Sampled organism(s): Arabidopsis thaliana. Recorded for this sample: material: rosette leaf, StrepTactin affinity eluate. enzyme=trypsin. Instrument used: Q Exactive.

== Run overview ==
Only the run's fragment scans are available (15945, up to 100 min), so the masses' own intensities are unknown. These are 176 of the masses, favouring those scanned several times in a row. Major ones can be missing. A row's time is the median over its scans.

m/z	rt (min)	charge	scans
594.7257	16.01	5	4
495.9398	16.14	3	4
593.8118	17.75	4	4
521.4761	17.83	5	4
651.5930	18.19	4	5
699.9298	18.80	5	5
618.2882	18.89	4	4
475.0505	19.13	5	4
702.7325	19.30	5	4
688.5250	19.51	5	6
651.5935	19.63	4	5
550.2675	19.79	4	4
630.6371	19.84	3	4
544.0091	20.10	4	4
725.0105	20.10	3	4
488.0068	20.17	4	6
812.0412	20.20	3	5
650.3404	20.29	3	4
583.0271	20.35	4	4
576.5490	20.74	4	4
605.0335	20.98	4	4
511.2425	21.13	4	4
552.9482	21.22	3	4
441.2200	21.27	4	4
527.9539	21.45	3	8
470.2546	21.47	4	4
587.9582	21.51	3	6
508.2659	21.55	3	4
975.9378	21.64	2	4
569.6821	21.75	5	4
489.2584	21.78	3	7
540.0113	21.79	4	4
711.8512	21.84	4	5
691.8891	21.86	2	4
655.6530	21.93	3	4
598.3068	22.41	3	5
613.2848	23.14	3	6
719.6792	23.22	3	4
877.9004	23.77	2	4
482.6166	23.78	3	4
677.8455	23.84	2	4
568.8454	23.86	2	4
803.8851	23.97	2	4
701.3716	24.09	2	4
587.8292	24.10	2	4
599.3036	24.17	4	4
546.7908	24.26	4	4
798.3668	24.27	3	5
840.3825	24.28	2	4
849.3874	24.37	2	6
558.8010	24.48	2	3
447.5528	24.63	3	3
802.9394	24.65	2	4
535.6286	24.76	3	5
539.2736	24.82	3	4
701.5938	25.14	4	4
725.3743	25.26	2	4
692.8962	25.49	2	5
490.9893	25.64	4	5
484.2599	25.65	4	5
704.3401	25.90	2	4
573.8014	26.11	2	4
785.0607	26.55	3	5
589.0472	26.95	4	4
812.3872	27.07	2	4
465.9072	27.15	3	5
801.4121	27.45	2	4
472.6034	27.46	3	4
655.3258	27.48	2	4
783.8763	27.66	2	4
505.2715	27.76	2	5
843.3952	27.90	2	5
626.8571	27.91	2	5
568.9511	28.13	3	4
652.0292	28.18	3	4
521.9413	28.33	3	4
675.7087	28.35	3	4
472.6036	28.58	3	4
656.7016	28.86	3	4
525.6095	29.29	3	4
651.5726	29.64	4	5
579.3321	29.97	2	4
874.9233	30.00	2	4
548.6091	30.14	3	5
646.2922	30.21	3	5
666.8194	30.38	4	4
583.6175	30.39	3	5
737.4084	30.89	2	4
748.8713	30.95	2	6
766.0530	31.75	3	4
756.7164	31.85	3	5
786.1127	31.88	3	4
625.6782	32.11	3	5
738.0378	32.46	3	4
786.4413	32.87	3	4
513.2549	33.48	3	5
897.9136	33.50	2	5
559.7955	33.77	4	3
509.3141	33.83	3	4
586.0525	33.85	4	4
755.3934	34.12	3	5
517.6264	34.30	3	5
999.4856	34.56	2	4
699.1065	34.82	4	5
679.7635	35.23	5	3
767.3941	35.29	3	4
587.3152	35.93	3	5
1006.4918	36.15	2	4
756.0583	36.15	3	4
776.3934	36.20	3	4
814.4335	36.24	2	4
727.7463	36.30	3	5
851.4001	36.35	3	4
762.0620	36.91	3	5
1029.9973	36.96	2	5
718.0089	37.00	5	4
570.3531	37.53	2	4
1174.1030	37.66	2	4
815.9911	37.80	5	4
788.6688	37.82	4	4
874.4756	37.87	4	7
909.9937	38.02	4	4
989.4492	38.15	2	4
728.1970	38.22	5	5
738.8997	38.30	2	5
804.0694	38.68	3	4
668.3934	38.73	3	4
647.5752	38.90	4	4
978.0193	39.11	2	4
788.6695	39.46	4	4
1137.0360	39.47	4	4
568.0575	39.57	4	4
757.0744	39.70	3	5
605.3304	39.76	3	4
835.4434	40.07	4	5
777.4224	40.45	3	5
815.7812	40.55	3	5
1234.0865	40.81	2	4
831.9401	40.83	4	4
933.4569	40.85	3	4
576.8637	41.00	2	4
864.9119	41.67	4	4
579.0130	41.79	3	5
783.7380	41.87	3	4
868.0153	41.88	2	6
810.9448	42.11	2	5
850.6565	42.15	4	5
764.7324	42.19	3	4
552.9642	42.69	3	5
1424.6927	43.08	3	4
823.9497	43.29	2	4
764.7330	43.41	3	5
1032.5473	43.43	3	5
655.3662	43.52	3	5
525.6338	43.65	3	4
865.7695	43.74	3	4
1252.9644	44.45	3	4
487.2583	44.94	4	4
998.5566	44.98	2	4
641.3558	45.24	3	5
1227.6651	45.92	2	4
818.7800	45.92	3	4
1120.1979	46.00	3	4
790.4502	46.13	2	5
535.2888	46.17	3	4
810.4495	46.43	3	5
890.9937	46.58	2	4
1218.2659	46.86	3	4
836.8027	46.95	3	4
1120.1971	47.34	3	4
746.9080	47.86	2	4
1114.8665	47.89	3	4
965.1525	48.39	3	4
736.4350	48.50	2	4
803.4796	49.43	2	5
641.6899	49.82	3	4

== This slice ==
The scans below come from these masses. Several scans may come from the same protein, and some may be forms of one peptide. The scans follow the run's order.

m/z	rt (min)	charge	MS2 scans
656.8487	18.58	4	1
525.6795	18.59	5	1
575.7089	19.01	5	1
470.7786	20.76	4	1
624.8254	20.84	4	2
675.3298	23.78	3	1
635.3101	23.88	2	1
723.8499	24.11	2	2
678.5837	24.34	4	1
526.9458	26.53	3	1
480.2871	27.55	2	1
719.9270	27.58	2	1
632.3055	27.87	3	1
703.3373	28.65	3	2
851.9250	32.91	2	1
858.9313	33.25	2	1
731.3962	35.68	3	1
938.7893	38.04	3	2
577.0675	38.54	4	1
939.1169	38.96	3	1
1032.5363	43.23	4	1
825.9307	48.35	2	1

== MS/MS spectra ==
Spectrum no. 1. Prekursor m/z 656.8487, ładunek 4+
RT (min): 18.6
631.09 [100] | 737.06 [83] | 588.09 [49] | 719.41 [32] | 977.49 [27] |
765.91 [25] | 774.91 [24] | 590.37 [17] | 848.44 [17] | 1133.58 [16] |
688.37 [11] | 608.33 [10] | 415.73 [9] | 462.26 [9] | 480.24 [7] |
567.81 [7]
Explained peaks: [(719.41, "y6"), (848.44, "y7"), (977.49, "y8"), (1133.58, "y10"), (737.06, "y20(3+)"), (774.91, "b15(2+)"), (765.91, "b15-H2O(2+)")]
Peptide: ESAKPPQQRPSSVVGVEEESSIRK (fairly high)

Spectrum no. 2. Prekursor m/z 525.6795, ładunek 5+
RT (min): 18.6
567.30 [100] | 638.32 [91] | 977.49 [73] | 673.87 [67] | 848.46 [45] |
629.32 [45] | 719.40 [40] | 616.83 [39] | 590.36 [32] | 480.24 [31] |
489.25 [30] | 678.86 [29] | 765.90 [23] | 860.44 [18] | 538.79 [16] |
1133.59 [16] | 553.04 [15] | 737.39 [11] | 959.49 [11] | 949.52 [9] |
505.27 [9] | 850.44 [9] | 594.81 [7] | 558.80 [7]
The same neutral mass as scan 1, in a different charge state and at about the same time. The peaks in common include that scan's y7, y8 and y10.
Explained peaks: [(590.36, "y5"), (848.46, "y7"), (977.49, "y8"), (489.25, "y8(2+)"), (538.79, "y9(2+)"), (1133.59, "y10"), (567.30, "y10(2+)"), (616.83, "y11(2+)"), (959.49, "y8-H2O"), (480.24, "y8-H2O(2+)"), (765.90, "b15-H2O(2+)")]
Peptide: ESAKPPQQRPSSVVGVEEESSIRK (fairly high)

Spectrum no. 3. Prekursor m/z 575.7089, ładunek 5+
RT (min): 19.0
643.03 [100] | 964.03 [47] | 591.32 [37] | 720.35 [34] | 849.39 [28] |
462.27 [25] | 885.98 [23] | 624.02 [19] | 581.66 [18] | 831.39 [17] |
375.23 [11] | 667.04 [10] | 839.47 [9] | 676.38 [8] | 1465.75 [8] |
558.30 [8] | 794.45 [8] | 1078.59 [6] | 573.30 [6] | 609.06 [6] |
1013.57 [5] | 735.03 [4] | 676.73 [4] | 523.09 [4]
Explained peaks: [(375.23, "y3"), (462.27, "y4"), (591.32, "y5"), (720.35, "y6"), (849.39, "y7"), (794.45, "b7"), (885.98, "b16(2+)"), (624.02, "b17(3+)"), (964.03, "b18(2+)"), (643.03, "b18(3+)"), (1013.57, "b19(2+)"), (573.30, "y5-H2O"), (831.39, "y7-H2O")]
Peptide: HLKESAKPPQQRPSSVVGVEEESSIR (fairly high)

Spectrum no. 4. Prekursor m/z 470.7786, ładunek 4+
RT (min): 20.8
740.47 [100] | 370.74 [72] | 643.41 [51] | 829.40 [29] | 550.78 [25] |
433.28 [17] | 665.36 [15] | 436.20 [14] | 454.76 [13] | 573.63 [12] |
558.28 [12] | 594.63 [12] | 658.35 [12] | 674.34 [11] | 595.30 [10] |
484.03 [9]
Explained peaks: [(433.28, "y4"), (643.41, "y6"), (740.47, "y7"), (370.74, "y7(2+)")]
Peptide: VLGDVKQTEAVPPIASKK (low)

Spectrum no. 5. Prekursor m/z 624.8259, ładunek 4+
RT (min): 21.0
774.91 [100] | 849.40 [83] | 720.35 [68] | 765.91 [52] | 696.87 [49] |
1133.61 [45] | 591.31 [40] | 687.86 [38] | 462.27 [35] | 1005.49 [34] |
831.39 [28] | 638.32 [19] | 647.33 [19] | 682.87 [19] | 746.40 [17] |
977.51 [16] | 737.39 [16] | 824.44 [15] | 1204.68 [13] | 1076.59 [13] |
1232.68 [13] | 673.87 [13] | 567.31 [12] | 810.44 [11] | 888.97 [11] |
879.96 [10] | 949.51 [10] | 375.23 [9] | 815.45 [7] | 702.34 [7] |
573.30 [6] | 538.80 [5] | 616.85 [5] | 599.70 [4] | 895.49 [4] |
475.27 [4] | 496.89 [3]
Compared with scan 2, this peptide measures about 128.09 Da lighter. Shifted by that mass: that scan's y5 to 462.27 (y4 here), y7 to 720.35 (y6 here), y8 to 849.40 (y7 here), y10 to 1005.49 (y9 here).
Explained peaks: [(375.23, "y3"), (462.27, "y4"), (591.31, "y5"), (720.35, "y6"), (849.40, "y7"), (1005.49, "y9"), (879.96, "y16(2+)"), (647.33, "b12(2+)"), (696.87, "b13(2+)"), (746.40, "b14(2+)"), (774.91, "b15(2+)"), (824.44, "b16(2+)"), (888.97, "b17(2+)"), (573.30, "y5-H2O"), (702.34, "y6-H2O"), (831.39, "y7-H2O"), (638.32, "b12-H2O(2+)"), (687.86, "b13-H2O(2+)"), (737.39, "b14-H2O(2+)"), (765.91, "b15-H2O(2+)"), (815.45, "b16-H2O(2+)")]
Peptide: ESAKPPQQRPSSVVGVEEESSIR (fairly high)

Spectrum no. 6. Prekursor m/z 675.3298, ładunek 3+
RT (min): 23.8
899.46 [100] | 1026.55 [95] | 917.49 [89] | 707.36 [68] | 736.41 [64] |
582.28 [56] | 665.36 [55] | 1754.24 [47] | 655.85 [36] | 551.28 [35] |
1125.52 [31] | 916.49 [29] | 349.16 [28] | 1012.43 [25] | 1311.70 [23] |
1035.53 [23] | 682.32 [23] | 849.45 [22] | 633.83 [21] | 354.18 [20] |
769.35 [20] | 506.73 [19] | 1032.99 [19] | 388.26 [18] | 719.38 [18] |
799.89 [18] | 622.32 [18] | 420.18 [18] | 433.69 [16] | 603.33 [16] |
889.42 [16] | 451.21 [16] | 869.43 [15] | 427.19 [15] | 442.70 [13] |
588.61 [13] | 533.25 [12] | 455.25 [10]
Explained peaks: [(388.26, "y4"), (665.36, "y6"), (736.41, "y7"), (899.46, "y8"), (682.32, "b6"), (769.35, "b7"), (442.70, "b8(2+)"), (1012.43, "b9"), (1125.52, "b10"), (719.38, "y7-NH3"), (433.69, "b8-H2O(2+)")]
Peptide: KDHSDVSN[Deamidated]QLYANYAIGK (fairly high)

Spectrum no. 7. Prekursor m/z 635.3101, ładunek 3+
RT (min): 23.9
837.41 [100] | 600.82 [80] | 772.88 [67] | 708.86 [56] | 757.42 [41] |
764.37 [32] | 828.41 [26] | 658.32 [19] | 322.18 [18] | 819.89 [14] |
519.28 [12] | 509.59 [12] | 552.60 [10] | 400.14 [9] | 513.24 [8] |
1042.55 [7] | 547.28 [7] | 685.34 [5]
Explained peaks: [(322.18, "y2"), (685.34, "y5"), (519.28, "y8(2+)"), (600.82, "y9(2+)"), (658.32, "y10(2+)"), (708.86, "y11(2+)"), (772.88, "y12(2+)"), (837.41, "y13(2+)"), (764.37, "y12-NH3(2+)"), (828.41, "y13-H2O(2+)")]
Peptide: DLEQTDYPVRHPEFR selected as M+2 (fairly high)

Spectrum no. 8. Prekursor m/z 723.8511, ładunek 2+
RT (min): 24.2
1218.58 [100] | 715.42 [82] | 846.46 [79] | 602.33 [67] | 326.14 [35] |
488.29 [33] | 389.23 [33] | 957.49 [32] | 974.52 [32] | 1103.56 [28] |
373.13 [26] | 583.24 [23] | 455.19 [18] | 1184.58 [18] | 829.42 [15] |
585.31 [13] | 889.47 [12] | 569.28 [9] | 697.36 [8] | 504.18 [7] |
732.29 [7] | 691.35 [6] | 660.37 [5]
Explained peaks: [(488.29, "y4"), (602.33, "y5"), (715.42, "y6"), (846.46, "y7"), (974.52, "y8"), (1103.56, "y9"), (1218.58, "y10"), (732.29, "b6"), (829.42, "y7-NH3"), (957.49, "y8-NH3"), (583.24, "b5-H2O"), (504.18, "DEQM internal")]
Peptide: EVDEQMINVQNK (low); else EVDEQMLNVQNK (low)

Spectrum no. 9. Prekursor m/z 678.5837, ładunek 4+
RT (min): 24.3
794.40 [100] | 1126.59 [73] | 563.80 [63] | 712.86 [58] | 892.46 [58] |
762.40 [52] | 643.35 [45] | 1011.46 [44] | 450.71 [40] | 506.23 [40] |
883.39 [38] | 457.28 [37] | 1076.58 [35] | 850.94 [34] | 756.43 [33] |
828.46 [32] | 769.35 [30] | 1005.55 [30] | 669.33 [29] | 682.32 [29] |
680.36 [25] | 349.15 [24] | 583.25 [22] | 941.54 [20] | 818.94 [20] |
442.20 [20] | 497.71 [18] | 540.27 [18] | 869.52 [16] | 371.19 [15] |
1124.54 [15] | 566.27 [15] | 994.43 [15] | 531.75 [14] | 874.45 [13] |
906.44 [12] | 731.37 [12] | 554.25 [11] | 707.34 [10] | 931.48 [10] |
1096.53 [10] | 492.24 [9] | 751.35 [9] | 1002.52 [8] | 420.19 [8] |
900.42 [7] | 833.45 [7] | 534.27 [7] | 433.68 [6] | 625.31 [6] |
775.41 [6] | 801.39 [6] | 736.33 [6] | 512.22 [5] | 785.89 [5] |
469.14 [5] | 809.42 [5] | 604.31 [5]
Explained peaks: [(707.34, "y6"), (892.46, "y8"), (1005.55, "y9"), (1076.58, "y10"), (712.86, "y13(2+)"), (794.40, "y14(2+)"), (850.94, "y15(2+)"), (583.25, "b5"), (682.32, "b6"), (769.35, "b7"), (883.39, "b8"), (442.20, "b8(2+)"), (1011.46, "b9"), (506.23, "b9(2+)"), (1124.54, "b10"), (828.46, "y8-CH4SO"), (874.45, "y8-H2O"), (941.54, "y9-CH4SO"), (762.40, "y14-CH4SO(2+)"), (785.89, "y14-NH3(2+)"), (818.94, "y15-CH4SO(2+)"), (906.44, "y16-NH3(2+)"), (751.35, "b7-H2O"), (433.68, "b8-NH3(2+)"), (994.43, "b9-NH3"), (497.71, "b9-NH3(2+)"), (554.25, "b10-NH3(2+)"), (349.15, "YAN internal"), (420.19, "ANYA internal"), (512.22, "YANY internal")]
Peptide: KDHSDVSNQLYANYAIGKDVQAM[Oxidation]K (fairly high)
Likely co-fragmented peptide: NNPC[Carbamidomethyl]LIGEPGVGK [z=2] - y5 457.28, y8 756.43, y9 869.52, y11 1126.59

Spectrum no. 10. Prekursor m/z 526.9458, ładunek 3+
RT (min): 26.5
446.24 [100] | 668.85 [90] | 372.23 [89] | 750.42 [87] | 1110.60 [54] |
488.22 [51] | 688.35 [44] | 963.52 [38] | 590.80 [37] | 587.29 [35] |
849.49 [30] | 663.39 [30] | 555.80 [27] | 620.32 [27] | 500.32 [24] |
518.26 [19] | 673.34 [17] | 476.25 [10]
Explained peaks: [(372.23, "y3"), (500.32, "y4"), (663.39, "y5"), (750.42, "y6"), (849.49, "y7"), (963.52, "y8"), (1110.60, "y9"), (555.80, "y9(2+)"), (620.32, "y10(2+)"), (668.85, "y11(2+)"), (446.24, "y11(3+)"), (476.25, "SYKP internal"), (488.22, "PEFN internal"), (587.29, "PEFNV internal")]
Peptide: EIPEFNVSYKPQK (high)

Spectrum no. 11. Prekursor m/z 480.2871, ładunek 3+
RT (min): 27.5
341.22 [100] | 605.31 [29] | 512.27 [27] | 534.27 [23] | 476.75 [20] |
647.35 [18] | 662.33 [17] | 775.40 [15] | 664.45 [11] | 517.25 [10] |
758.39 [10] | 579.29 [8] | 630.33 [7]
Explained peaks: [(341.22, "y3"), (664.45, "y6"), (534.27, "b4"), (647.35, "b5"), (775.40, "b6"), (517.25, "b4-NH3"), (630.33, "b5-NH3"), (758.39, "b6-NH3")]
Peptide: NKYQIQIPLPPK (fairly high)

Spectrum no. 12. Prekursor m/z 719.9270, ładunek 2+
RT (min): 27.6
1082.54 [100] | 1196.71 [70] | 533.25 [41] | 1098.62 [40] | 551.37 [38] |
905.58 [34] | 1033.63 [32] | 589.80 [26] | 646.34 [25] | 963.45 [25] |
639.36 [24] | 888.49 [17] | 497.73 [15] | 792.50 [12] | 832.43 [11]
Explained peaks: [(792.50, "y7"), (905.58, "y8"), (1033.63, "y9"), (1196.71, "y10"), (888.49, "b7"), (1098.62, "b9")]
Peptide: NKYQIQIPLPPK (high)

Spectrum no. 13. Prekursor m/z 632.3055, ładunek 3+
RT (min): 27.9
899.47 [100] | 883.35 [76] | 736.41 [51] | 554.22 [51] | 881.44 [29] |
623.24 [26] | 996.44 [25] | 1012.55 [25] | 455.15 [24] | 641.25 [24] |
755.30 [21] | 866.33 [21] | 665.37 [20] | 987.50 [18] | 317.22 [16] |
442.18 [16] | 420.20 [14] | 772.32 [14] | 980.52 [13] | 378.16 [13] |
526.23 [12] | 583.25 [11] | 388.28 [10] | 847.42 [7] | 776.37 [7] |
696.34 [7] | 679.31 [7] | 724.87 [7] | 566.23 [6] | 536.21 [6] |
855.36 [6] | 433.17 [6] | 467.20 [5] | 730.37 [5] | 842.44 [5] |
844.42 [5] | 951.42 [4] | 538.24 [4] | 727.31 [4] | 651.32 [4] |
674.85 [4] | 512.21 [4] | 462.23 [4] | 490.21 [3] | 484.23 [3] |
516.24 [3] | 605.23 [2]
Against scan 6, this peptide measures about 129.07 Da lighter. The peaks in common include scan 6's y6, y7 and y8. Shifted by that mass, divided by the ion's charge: that scan's b8(2+) to 378.16 (b7(2+) here), b9 to 883.35 (b8 here), b10 to 996.44 (b9 here).
Explained peaks: [(317.22, "y3"), (665.37, "y6"), (736.41, "y7"), (899.47, "y8"), (1012.55, "y9"), (455.15, "b4"), (554.22, "b5"), (641.25, "b6"), (755.30, "b7"), (378.16, "b7(2+)"), (883.35, "b8"), (442.18, "b8(2+)"), (996.44, "b9"), (881.44, "y16-H2O(2+)"), (536.21, "b5-H2O"), (623.24, "b6-H2O"), (866.33, "b8-NH3"), (433.17, "b8-H2O(2+)"), (490.21, "b9-NH3(2+)"), (526.23, "a5"), (855.36, "a8"), (512.21, "YANY internal")]
Peptide: DHSDVSNQLYANYAIGK (high)

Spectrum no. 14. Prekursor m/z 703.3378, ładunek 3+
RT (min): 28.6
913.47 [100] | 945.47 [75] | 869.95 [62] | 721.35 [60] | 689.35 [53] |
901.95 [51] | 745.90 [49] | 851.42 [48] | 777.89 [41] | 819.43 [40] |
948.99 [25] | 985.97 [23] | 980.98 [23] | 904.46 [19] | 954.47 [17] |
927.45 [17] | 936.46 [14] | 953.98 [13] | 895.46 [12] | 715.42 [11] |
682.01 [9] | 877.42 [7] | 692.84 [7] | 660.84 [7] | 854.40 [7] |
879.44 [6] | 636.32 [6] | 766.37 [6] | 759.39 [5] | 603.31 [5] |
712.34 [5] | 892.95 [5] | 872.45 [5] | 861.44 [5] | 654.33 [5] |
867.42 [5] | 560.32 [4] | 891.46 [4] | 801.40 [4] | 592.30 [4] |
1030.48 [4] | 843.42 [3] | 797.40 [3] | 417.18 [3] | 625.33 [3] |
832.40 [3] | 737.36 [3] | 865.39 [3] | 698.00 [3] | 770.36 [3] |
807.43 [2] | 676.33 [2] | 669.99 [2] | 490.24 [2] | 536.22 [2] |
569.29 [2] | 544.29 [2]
Explained peaks: [(625.33, "y4"), (592.30, "y9(2+)"), (692.84, "y11(2+)"), (721.35, "y12(2+)"), (777.89, "y13(2+)"), (851.42, "y14(2+)"), (901.95, "y15(2+)"), (945.47, "y16(2+)"), (980.98, "y17(2+)"), (654.33, "y17(3+)"), (660.84, "y11-CH4SO(2+)"), (689.35, "y12-CH4SO(2+)"), (712.34, "y12-H2O(2+)"), (745.90, "y13-CH4SO(2+)"), (819.43, "y14-CH4SO(2+)"), (869.95, "y15-CH4SO(2+)"), (892.95, "y15-H2O(2+)"), (913.47, "y16-CH4SO(2+)"), (936.46, "y16-H2O(2+)"), (948.99, "y17-CH4SO(2+)"), (536.22, "b5-H2O"), (603.31, "b6-CH4SO"), (682.01, "p-CH4SO(3+)")]
Peptide: M[Oxidation]ASTFIGNSTSIQEM[Oxidation]FRR (high)

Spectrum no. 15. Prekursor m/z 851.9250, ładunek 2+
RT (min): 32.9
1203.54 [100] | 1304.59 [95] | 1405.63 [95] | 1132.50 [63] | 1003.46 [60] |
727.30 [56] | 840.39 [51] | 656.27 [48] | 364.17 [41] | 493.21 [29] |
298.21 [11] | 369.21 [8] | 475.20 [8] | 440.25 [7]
Explained peaks: [(364.17, "y3"), (493.21, "y4"), (656.27, "y5"), (727.30, "y6"), (840.39, "y7"), (1003.46, "y8"), (1132.50, "y9"), (1203.54, "y10"), (1304.59, "y11"), (1405.63, "y12"), (298.21, "b3"), (475.20, "y4-H2O")]
Peptide: IALTTAEYLAYEC[Carbamidomethyl]GK (high)

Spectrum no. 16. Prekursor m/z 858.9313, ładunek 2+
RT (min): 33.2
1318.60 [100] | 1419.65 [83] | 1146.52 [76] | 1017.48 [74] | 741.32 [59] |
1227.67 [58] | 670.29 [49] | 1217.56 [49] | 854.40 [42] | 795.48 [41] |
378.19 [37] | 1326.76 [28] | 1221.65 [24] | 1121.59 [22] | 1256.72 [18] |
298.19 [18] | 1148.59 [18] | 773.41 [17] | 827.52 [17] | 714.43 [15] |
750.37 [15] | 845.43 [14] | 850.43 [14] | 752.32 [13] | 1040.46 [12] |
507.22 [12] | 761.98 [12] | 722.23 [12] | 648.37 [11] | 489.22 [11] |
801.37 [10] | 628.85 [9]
Against scan 15, the neutral mass is about 14.01 Da heavier. Shifted by that mass: scan 15's y3 to 378.19, y4 to 507.22, y5 to 670.29, y6 to 741.32, y7 to 854.40.
Explained peaks: [(378.19, "y3"), (507.22, "y4"), (670.29, "y5"), (741.32, "y6"), (854.40, "y7"), (1017.48, "y8"), (1146.52, "y9"), (1217.56, "y10"), (1318.60, "y11"), (1419.65, "y12"), (845.43, "b8-H2O"), (850.43, "p-NH3(2+)")]
Peptide: IALTTAEYLAYEC[Propionamide]GK (medium)

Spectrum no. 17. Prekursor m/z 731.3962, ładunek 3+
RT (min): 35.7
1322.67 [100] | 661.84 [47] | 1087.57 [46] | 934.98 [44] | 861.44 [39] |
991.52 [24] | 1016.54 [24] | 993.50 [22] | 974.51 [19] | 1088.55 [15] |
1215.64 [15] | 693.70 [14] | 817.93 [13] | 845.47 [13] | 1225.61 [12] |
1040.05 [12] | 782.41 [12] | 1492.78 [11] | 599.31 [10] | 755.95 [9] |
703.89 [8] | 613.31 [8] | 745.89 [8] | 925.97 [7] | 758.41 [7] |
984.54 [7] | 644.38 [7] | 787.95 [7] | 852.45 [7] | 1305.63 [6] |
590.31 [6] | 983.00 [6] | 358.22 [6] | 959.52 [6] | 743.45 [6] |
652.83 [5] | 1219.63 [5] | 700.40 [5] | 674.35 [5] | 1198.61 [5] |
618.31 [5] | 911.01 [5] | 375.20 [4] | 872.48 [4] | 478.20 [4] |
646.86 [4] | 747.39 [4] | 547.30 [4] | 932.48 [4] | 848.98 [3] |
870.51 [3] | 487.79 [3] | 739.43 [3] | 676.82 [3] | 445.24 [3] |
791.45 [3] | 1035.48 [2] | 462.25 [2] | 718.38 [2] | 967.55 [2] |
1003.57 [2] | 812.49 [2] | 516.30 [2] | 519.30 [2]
Explained peaks: [(462.25, "y3"), (590.31, "y4"), (845.47, "y7"), (974.51, "y8"), (1088.55, "y9"), (1225.61, "y10"), (613.31, "y10(2+)"), (1322.67, "y11"), (661.84, "y11(2+)"), (718.38, "y12(2+)"), (1492.78, "y13"), (782.41, "y14(2+)"), (817.93, "y15(2+)"), (861.44, "y16(2+)"), (934.98, "y17(2+)"), (991.52, "y18(2+)"), (1040.05, "y19(2+)"), (693.70, "y19(3+)"), (700.40, "b7"), (870.51, "b9"), (967.55, "b10"), (674.35, "b13(2+)"), (1305.63, "y11-NH3"), (652.83, "y11-H2O(2+)"), (852.45, "y16-H2O(2+)"), (925.97, "y17-H2O(2+)"), (983.00, "y18-NH3(2+)"), (739.43, "b8-H2O"), (993.50, "b19-H2O(2+)"), (358.22, "PLF internal")]
Peptide: IPLFSAAGLPHNEIAAQIC[Carbamidomethyl]R[Methyl] (fairly high)

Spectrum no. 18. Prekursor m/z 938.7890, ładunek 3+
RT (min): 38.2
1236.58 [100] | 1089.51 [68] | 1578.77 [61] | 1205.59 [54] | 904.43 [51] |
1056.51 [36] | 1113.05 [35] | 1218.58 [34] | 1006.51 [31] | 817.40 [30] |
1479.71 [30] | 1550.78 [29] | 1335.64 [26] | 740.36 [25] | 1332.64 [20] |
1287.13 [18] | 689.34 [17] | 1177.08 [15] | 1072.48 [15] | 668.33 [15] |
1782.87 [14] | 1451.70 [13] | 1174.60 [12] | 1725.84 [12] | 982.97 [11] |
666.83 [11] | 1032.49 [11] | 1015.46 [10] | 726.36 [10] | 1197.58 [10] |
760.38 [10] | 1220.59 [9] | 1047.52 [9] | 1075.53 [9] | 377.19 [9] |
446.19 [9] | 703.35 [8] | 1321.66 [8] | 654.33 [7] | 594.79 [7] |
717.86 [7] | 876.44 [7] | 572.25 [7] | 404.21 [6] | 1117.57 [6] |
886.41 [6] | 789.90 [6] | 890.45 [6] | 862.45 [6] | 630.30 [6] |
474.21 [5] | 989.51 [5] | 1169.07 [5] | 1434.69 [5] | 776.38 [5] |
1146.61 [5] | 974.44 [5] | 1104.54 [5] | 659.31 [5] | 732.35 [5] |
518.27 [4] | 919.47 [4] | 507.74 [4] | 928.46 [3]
Explained peaks: [(518.27, "y4"), (689.34, "y6"), (760.38, "y7"), (817.40, "y8"), (904.43, "y9"), (1032.49, "y10"), (1089.51, "y11"), (1236.58, "y12"), (1335.64, "y13"), (668.33, "y13(2+)"), (982.97, "y18(2+)"), (1056.51, "y19(2+)"), (1113.05, "y20(2+)"), (1177.08, "y21(2+)"), (1205.59, "y22(2+)"), (1287.13, "y23(2+)"), (703.35, "b7"), (1006.51, "b9"), (1218.58, "b11"), (1332.64, "b12"), (666.83, "b12(2+)"), (1479.71, "b13"), (740.36, "b13(2+)"), (1578.77, "b14"), (789.90, "b14(2+)"), (1725.84, "b15"), (1782.87, "b16"), (886.41, "y9-H2O"), (1015.46, "y10-NH3"), (507.74, "y10-H2O(2+)"), (1072.48, "y11-NH3"), (659.31, "y13-H2O(2+)"), (1104.54, "y20-NH3(2+)"), (572.25, "b6-H2O"), (1451.70, "a13"), (1550.78, "a14")]
Peptide: SGPYGQIFRPDNFVFGQSGAGNNWAK (high)

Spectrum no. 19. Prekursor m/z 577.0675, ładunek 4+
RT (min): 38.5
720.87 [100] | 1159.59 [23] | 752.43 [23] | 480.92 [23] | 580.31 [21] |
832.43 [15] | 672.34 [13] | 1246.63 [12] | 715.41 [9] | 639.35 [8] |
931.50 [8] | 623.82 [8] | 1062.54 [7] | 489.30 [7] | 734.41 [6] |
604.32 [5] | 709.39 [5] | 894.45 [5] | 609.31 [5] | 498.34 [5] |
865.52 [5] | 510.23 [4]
Explained peaks: [(489.30, "y3"), (604.32, "y4"), (832.43, "y6"), (931.50, "y7"), (1062.54, "y8"), (1159.59, "y9"), (1246.63, "y10"), (623.82, "y10(2+)"), (672.34, "y11(2+)"), (720.87, "y12(2+)"), (480.92, "y12(3+)"), (639.35, "b6"), (752.43, "b7"), (865.52, "b8"), (734.41, "b7-H2O"), (609.31, "PPSPMV internal")]
Peptide: AKNPLDLLPPSPMVLDDWKR (high)

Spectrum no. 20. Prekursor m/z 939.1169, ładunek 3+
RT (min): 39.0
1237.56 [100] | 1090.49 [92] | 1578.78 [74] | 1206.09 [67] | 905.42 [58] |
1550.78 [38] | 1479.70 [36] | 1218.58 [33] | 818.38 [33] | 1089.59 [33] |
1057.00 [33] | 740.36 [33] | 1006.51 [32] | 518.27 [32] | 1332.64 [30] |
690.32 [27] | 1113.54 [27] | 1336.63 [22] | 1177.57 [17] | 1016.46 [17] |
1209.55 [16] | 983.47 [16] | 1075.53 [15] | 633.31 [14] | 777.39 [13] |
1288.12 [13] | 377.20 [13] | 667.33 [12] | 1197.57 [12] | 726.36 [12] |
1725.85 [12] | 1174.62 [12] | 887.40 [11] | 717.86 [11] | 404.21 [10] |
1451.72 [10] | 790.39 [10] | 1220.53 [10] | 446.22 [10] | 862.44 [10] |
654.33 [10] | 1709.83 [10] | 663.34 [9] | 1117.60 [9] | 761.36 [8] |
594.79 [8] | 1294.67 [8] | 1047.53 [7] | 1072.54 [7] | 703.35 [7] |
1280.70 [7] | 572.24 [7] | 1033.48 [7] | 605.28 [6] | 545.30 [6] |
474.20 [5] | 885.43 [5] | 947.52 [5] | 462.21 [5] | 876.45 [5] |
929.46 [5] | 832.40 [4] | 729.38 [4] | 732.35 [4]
Relative to scan 18, this peptide measures about 0.98 Da heavier. Recurring here: scan 18's b9, b11, b12, b13, b13(2+), b14, b15 and y4. Shifted by that mass: scan 18's y6 to 690.32, y7 to 761.36, y8 to 818.38, y9 to 905.42, y10 to 1033.48.
Explained peaks: [(518.27, "y4"), (633.31, "y5"), (690.32, "y6"), (761.36, "y7"), (818.38, "y8"), (905.42, "y9"), (1033.48, "y10"), (1090.49, "y11"), (1237.56, "y12"), (1336.63, "y13"), (983.47, "y18(2+)"), (1057.00, "y19(2+)"), (1113.54, "y20(2+)"), (1177.57, "y21(2+)"), (1206.09, "y22(2+)"), (703.35, "b7"), (1006.51, "b9"), (1218.58, "b11"), (1332.64, "b12"), (1479.70, "b13"), (740.36, "b13(2+)"), (1578.78, "b14"), (1725.85, "b15"), (887.40, "y9-H2O"), (1016.46, "y10-NH3"), (1220.53, "y12-NH3"), (572.24, "b6-H2O"), (832.40, "b8-H2O"), (1197.57, "b23-H2O(2+)"), (1451.72, "a13"), (1550.78, "a14"), (474.20, "PDNF internal")]
Peptide: SGPYGQIFRPDNFVFGQSGAGN[Deamidated]NWAK (medium); else SGPYGQIFRPDNFVFGQSGAGNN[Deamidated]WAK (very low)

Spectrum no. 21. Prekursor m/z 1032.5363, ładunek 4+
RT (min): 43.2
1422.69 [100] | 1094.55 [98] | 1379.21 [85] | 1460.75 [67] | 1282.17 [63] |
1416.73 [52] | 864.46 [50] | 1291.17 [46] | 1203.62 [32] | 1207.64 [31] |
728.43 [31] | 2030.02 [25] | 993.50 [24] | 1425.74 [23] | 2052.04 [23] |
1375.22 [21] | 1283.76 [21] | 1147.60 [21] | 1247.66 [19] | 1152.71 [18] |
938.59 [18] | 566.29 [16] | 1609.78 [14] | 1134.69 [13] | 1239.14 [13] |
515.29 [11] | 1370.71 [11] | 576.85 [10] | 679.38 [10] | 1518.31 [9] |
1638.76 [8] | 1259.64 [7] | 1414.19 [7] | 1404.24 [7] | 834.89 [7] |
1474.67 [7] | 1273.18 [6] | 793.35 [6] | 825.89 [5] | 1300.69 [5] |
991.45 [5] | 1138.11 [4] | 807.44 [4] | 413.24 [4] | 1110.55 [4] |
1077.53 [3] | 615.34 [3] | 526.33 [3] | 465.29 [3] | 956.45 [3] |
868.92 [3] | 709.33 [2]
Explained peaks: [(566.29, "y4"), (679.38, "y5"), (807.44, "y6"), (864.46, "y7"), (993.50, "y8"), (1094.55, "y9"), (1207.64, "y10"), (1370.71, "y11"), (2052.04, "y18"), (1259.64, "y22(2+)"), (1422.69, "y25(2+)"), (615.34, "b6"), (728.43, "b7"), (413.24, "b8(2+)"), (526.33, "b10(2+)"), (1152.71, "b11"), (576.85, "b11(2+)"), (1283.76, "b12"), (1379.21, "b26(2+)"), (1460.75, "b27(2+)"), (1077.53, "y9-NH3"), (1414.19, "y25-NH3(2+)"), (1134.69, "b11-H2O"), (1291.17, "b24-H2O(2+)")]
Peptide: KGSITQIPILTMPNDDITHPTPDLTGYITEGQIYIDR (fairly high)

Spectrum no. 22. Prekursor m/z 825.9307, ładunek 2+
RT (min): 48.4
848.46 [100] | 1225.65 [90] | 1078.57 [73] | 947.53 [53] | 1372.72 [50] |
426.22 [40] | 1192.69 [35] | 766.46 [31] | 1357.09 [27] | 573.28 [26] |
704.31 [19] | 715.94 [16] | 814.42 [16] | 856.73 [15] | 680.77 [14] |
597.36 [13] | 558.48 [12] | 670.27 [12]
Explained peaks: [(848.46, "y8"), (947.53, "y9"), (1078.57, "y10"), (1225.65, "y11"), (1372.72, "y12"), (426.22, "b3"), (573.28, "b4"), (704.31, "b5")]
Peptide: [Formyl]-LHFFMVGFAPLTSR (low)

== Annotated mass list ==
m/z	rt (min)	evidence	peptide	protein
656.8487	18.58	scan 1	ESAKPPQQRPSSVVGVEEESSIRK	RH39
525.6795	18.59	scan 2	ESAKPPQQRPSSVVGVEEESSIRK	RH39
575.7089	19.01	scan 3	HLKESAKPPQQRPSSVVGVEEESSIR	RH39
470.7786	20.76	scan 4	VLGDVKQTEAVPPIASKK (uncertain)	At1g09640, if the peptide is right
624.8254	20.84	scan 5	ESAKPPQQRPSSVVGVEEESSIR	RH39
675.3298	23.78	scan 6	KDHSDVSN[Deamidated]QLYANYAIGK	VHA-B3 (or a close relative)
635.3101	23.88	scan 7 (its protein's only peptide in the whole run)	DLEQTDYPVRHPEFR selected as M+2	PP2AB2 (rests on one peptide)
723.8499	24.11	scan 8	EVDEQMINVQNK (I or L uncertain)	TUBB7 (or a close relative)
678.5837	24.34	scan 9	KDHSDVSNQLYANYAIGKDVQAM[Oxidation]K	VHA-B3 (or a close relative)
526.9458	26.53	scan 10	EIPEFNVSYKPQK	ABCE2
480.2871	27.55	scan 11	NKYQIQIPLPPK	RPT1A
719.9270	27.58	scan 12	NKYQIQIPLPPK	RPT1A
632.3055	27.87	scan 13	DHSDVSNQLYANYAIGK	VHA-B3 (or a close relative)
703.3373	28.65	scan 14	M[Oxidation]ASTFIGNSTSIQEM[Oxidation]FRR	TUBB7 (or a close relative)
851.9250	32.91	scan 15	IALTTAEYLAYEC[Carbamidomethyl]GK	VHA-B3 (or a close relative)
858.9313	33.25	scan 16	IALTTAEYLAYEC[Propionamide]GK (uncertain)	VHA-B3 (or a close relative), if the peptide is right
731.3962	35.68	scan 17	IPLFSAAGLPHNEIAAQIC[Carbamidomethyl]R[Methyl]	VHA-B3 (or a close relative)
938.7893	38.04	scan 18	SGPYGQIFRPDNFVFGQSGAGNNWAK	TUBB7 (or a close relative)
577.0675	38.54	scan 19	AKNPLDLLPPSPMVLDDWKR	At1g09640 (or a close relative)
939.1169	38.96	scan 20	SGPYGQIFRPDNFVFGQSGAGN[Deamidated]NWAK (site uncertain)	TUBB7 (or a close relative)
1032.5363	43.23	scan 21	KGSITQIPILTMPNDDITHPTPDLTGYITEGQIYIDR	VHA-B3 (or a close relative)
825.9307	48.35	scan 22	[Formyl]-LHFFMVGFAPLTSR (only a guess)	TUBB7 (or a close relative), if the peptide is right

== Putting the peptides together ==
- Scans 1, 2, 3 and 5: 3 peptides of DEAD-box ATP-dependent RNA helicase 39 (RH39, Q56X76). These scans cover residues 79-105 of its 621 residues.
- Scans 6, 9, 13, 15, 17 and 21: 6 peptides of V-type proton ATPase subunit B3 (VHA-B3, Q8W4E2). These scans cover residues 161-180, 254-268, 322-358 and 390-413 of its 487 residues. Each could also come from a close relative. Scan 16 may belong here too.
- Scans 8, 14, 18 and 20: 3 peptides of Tubulin beta-7 chain (TUBB7, P29515). These scans cover residues 78-103, 325-336 and 363-380 of its 449 residues. Each could also come from a close relative. Scan 22 may belong here too.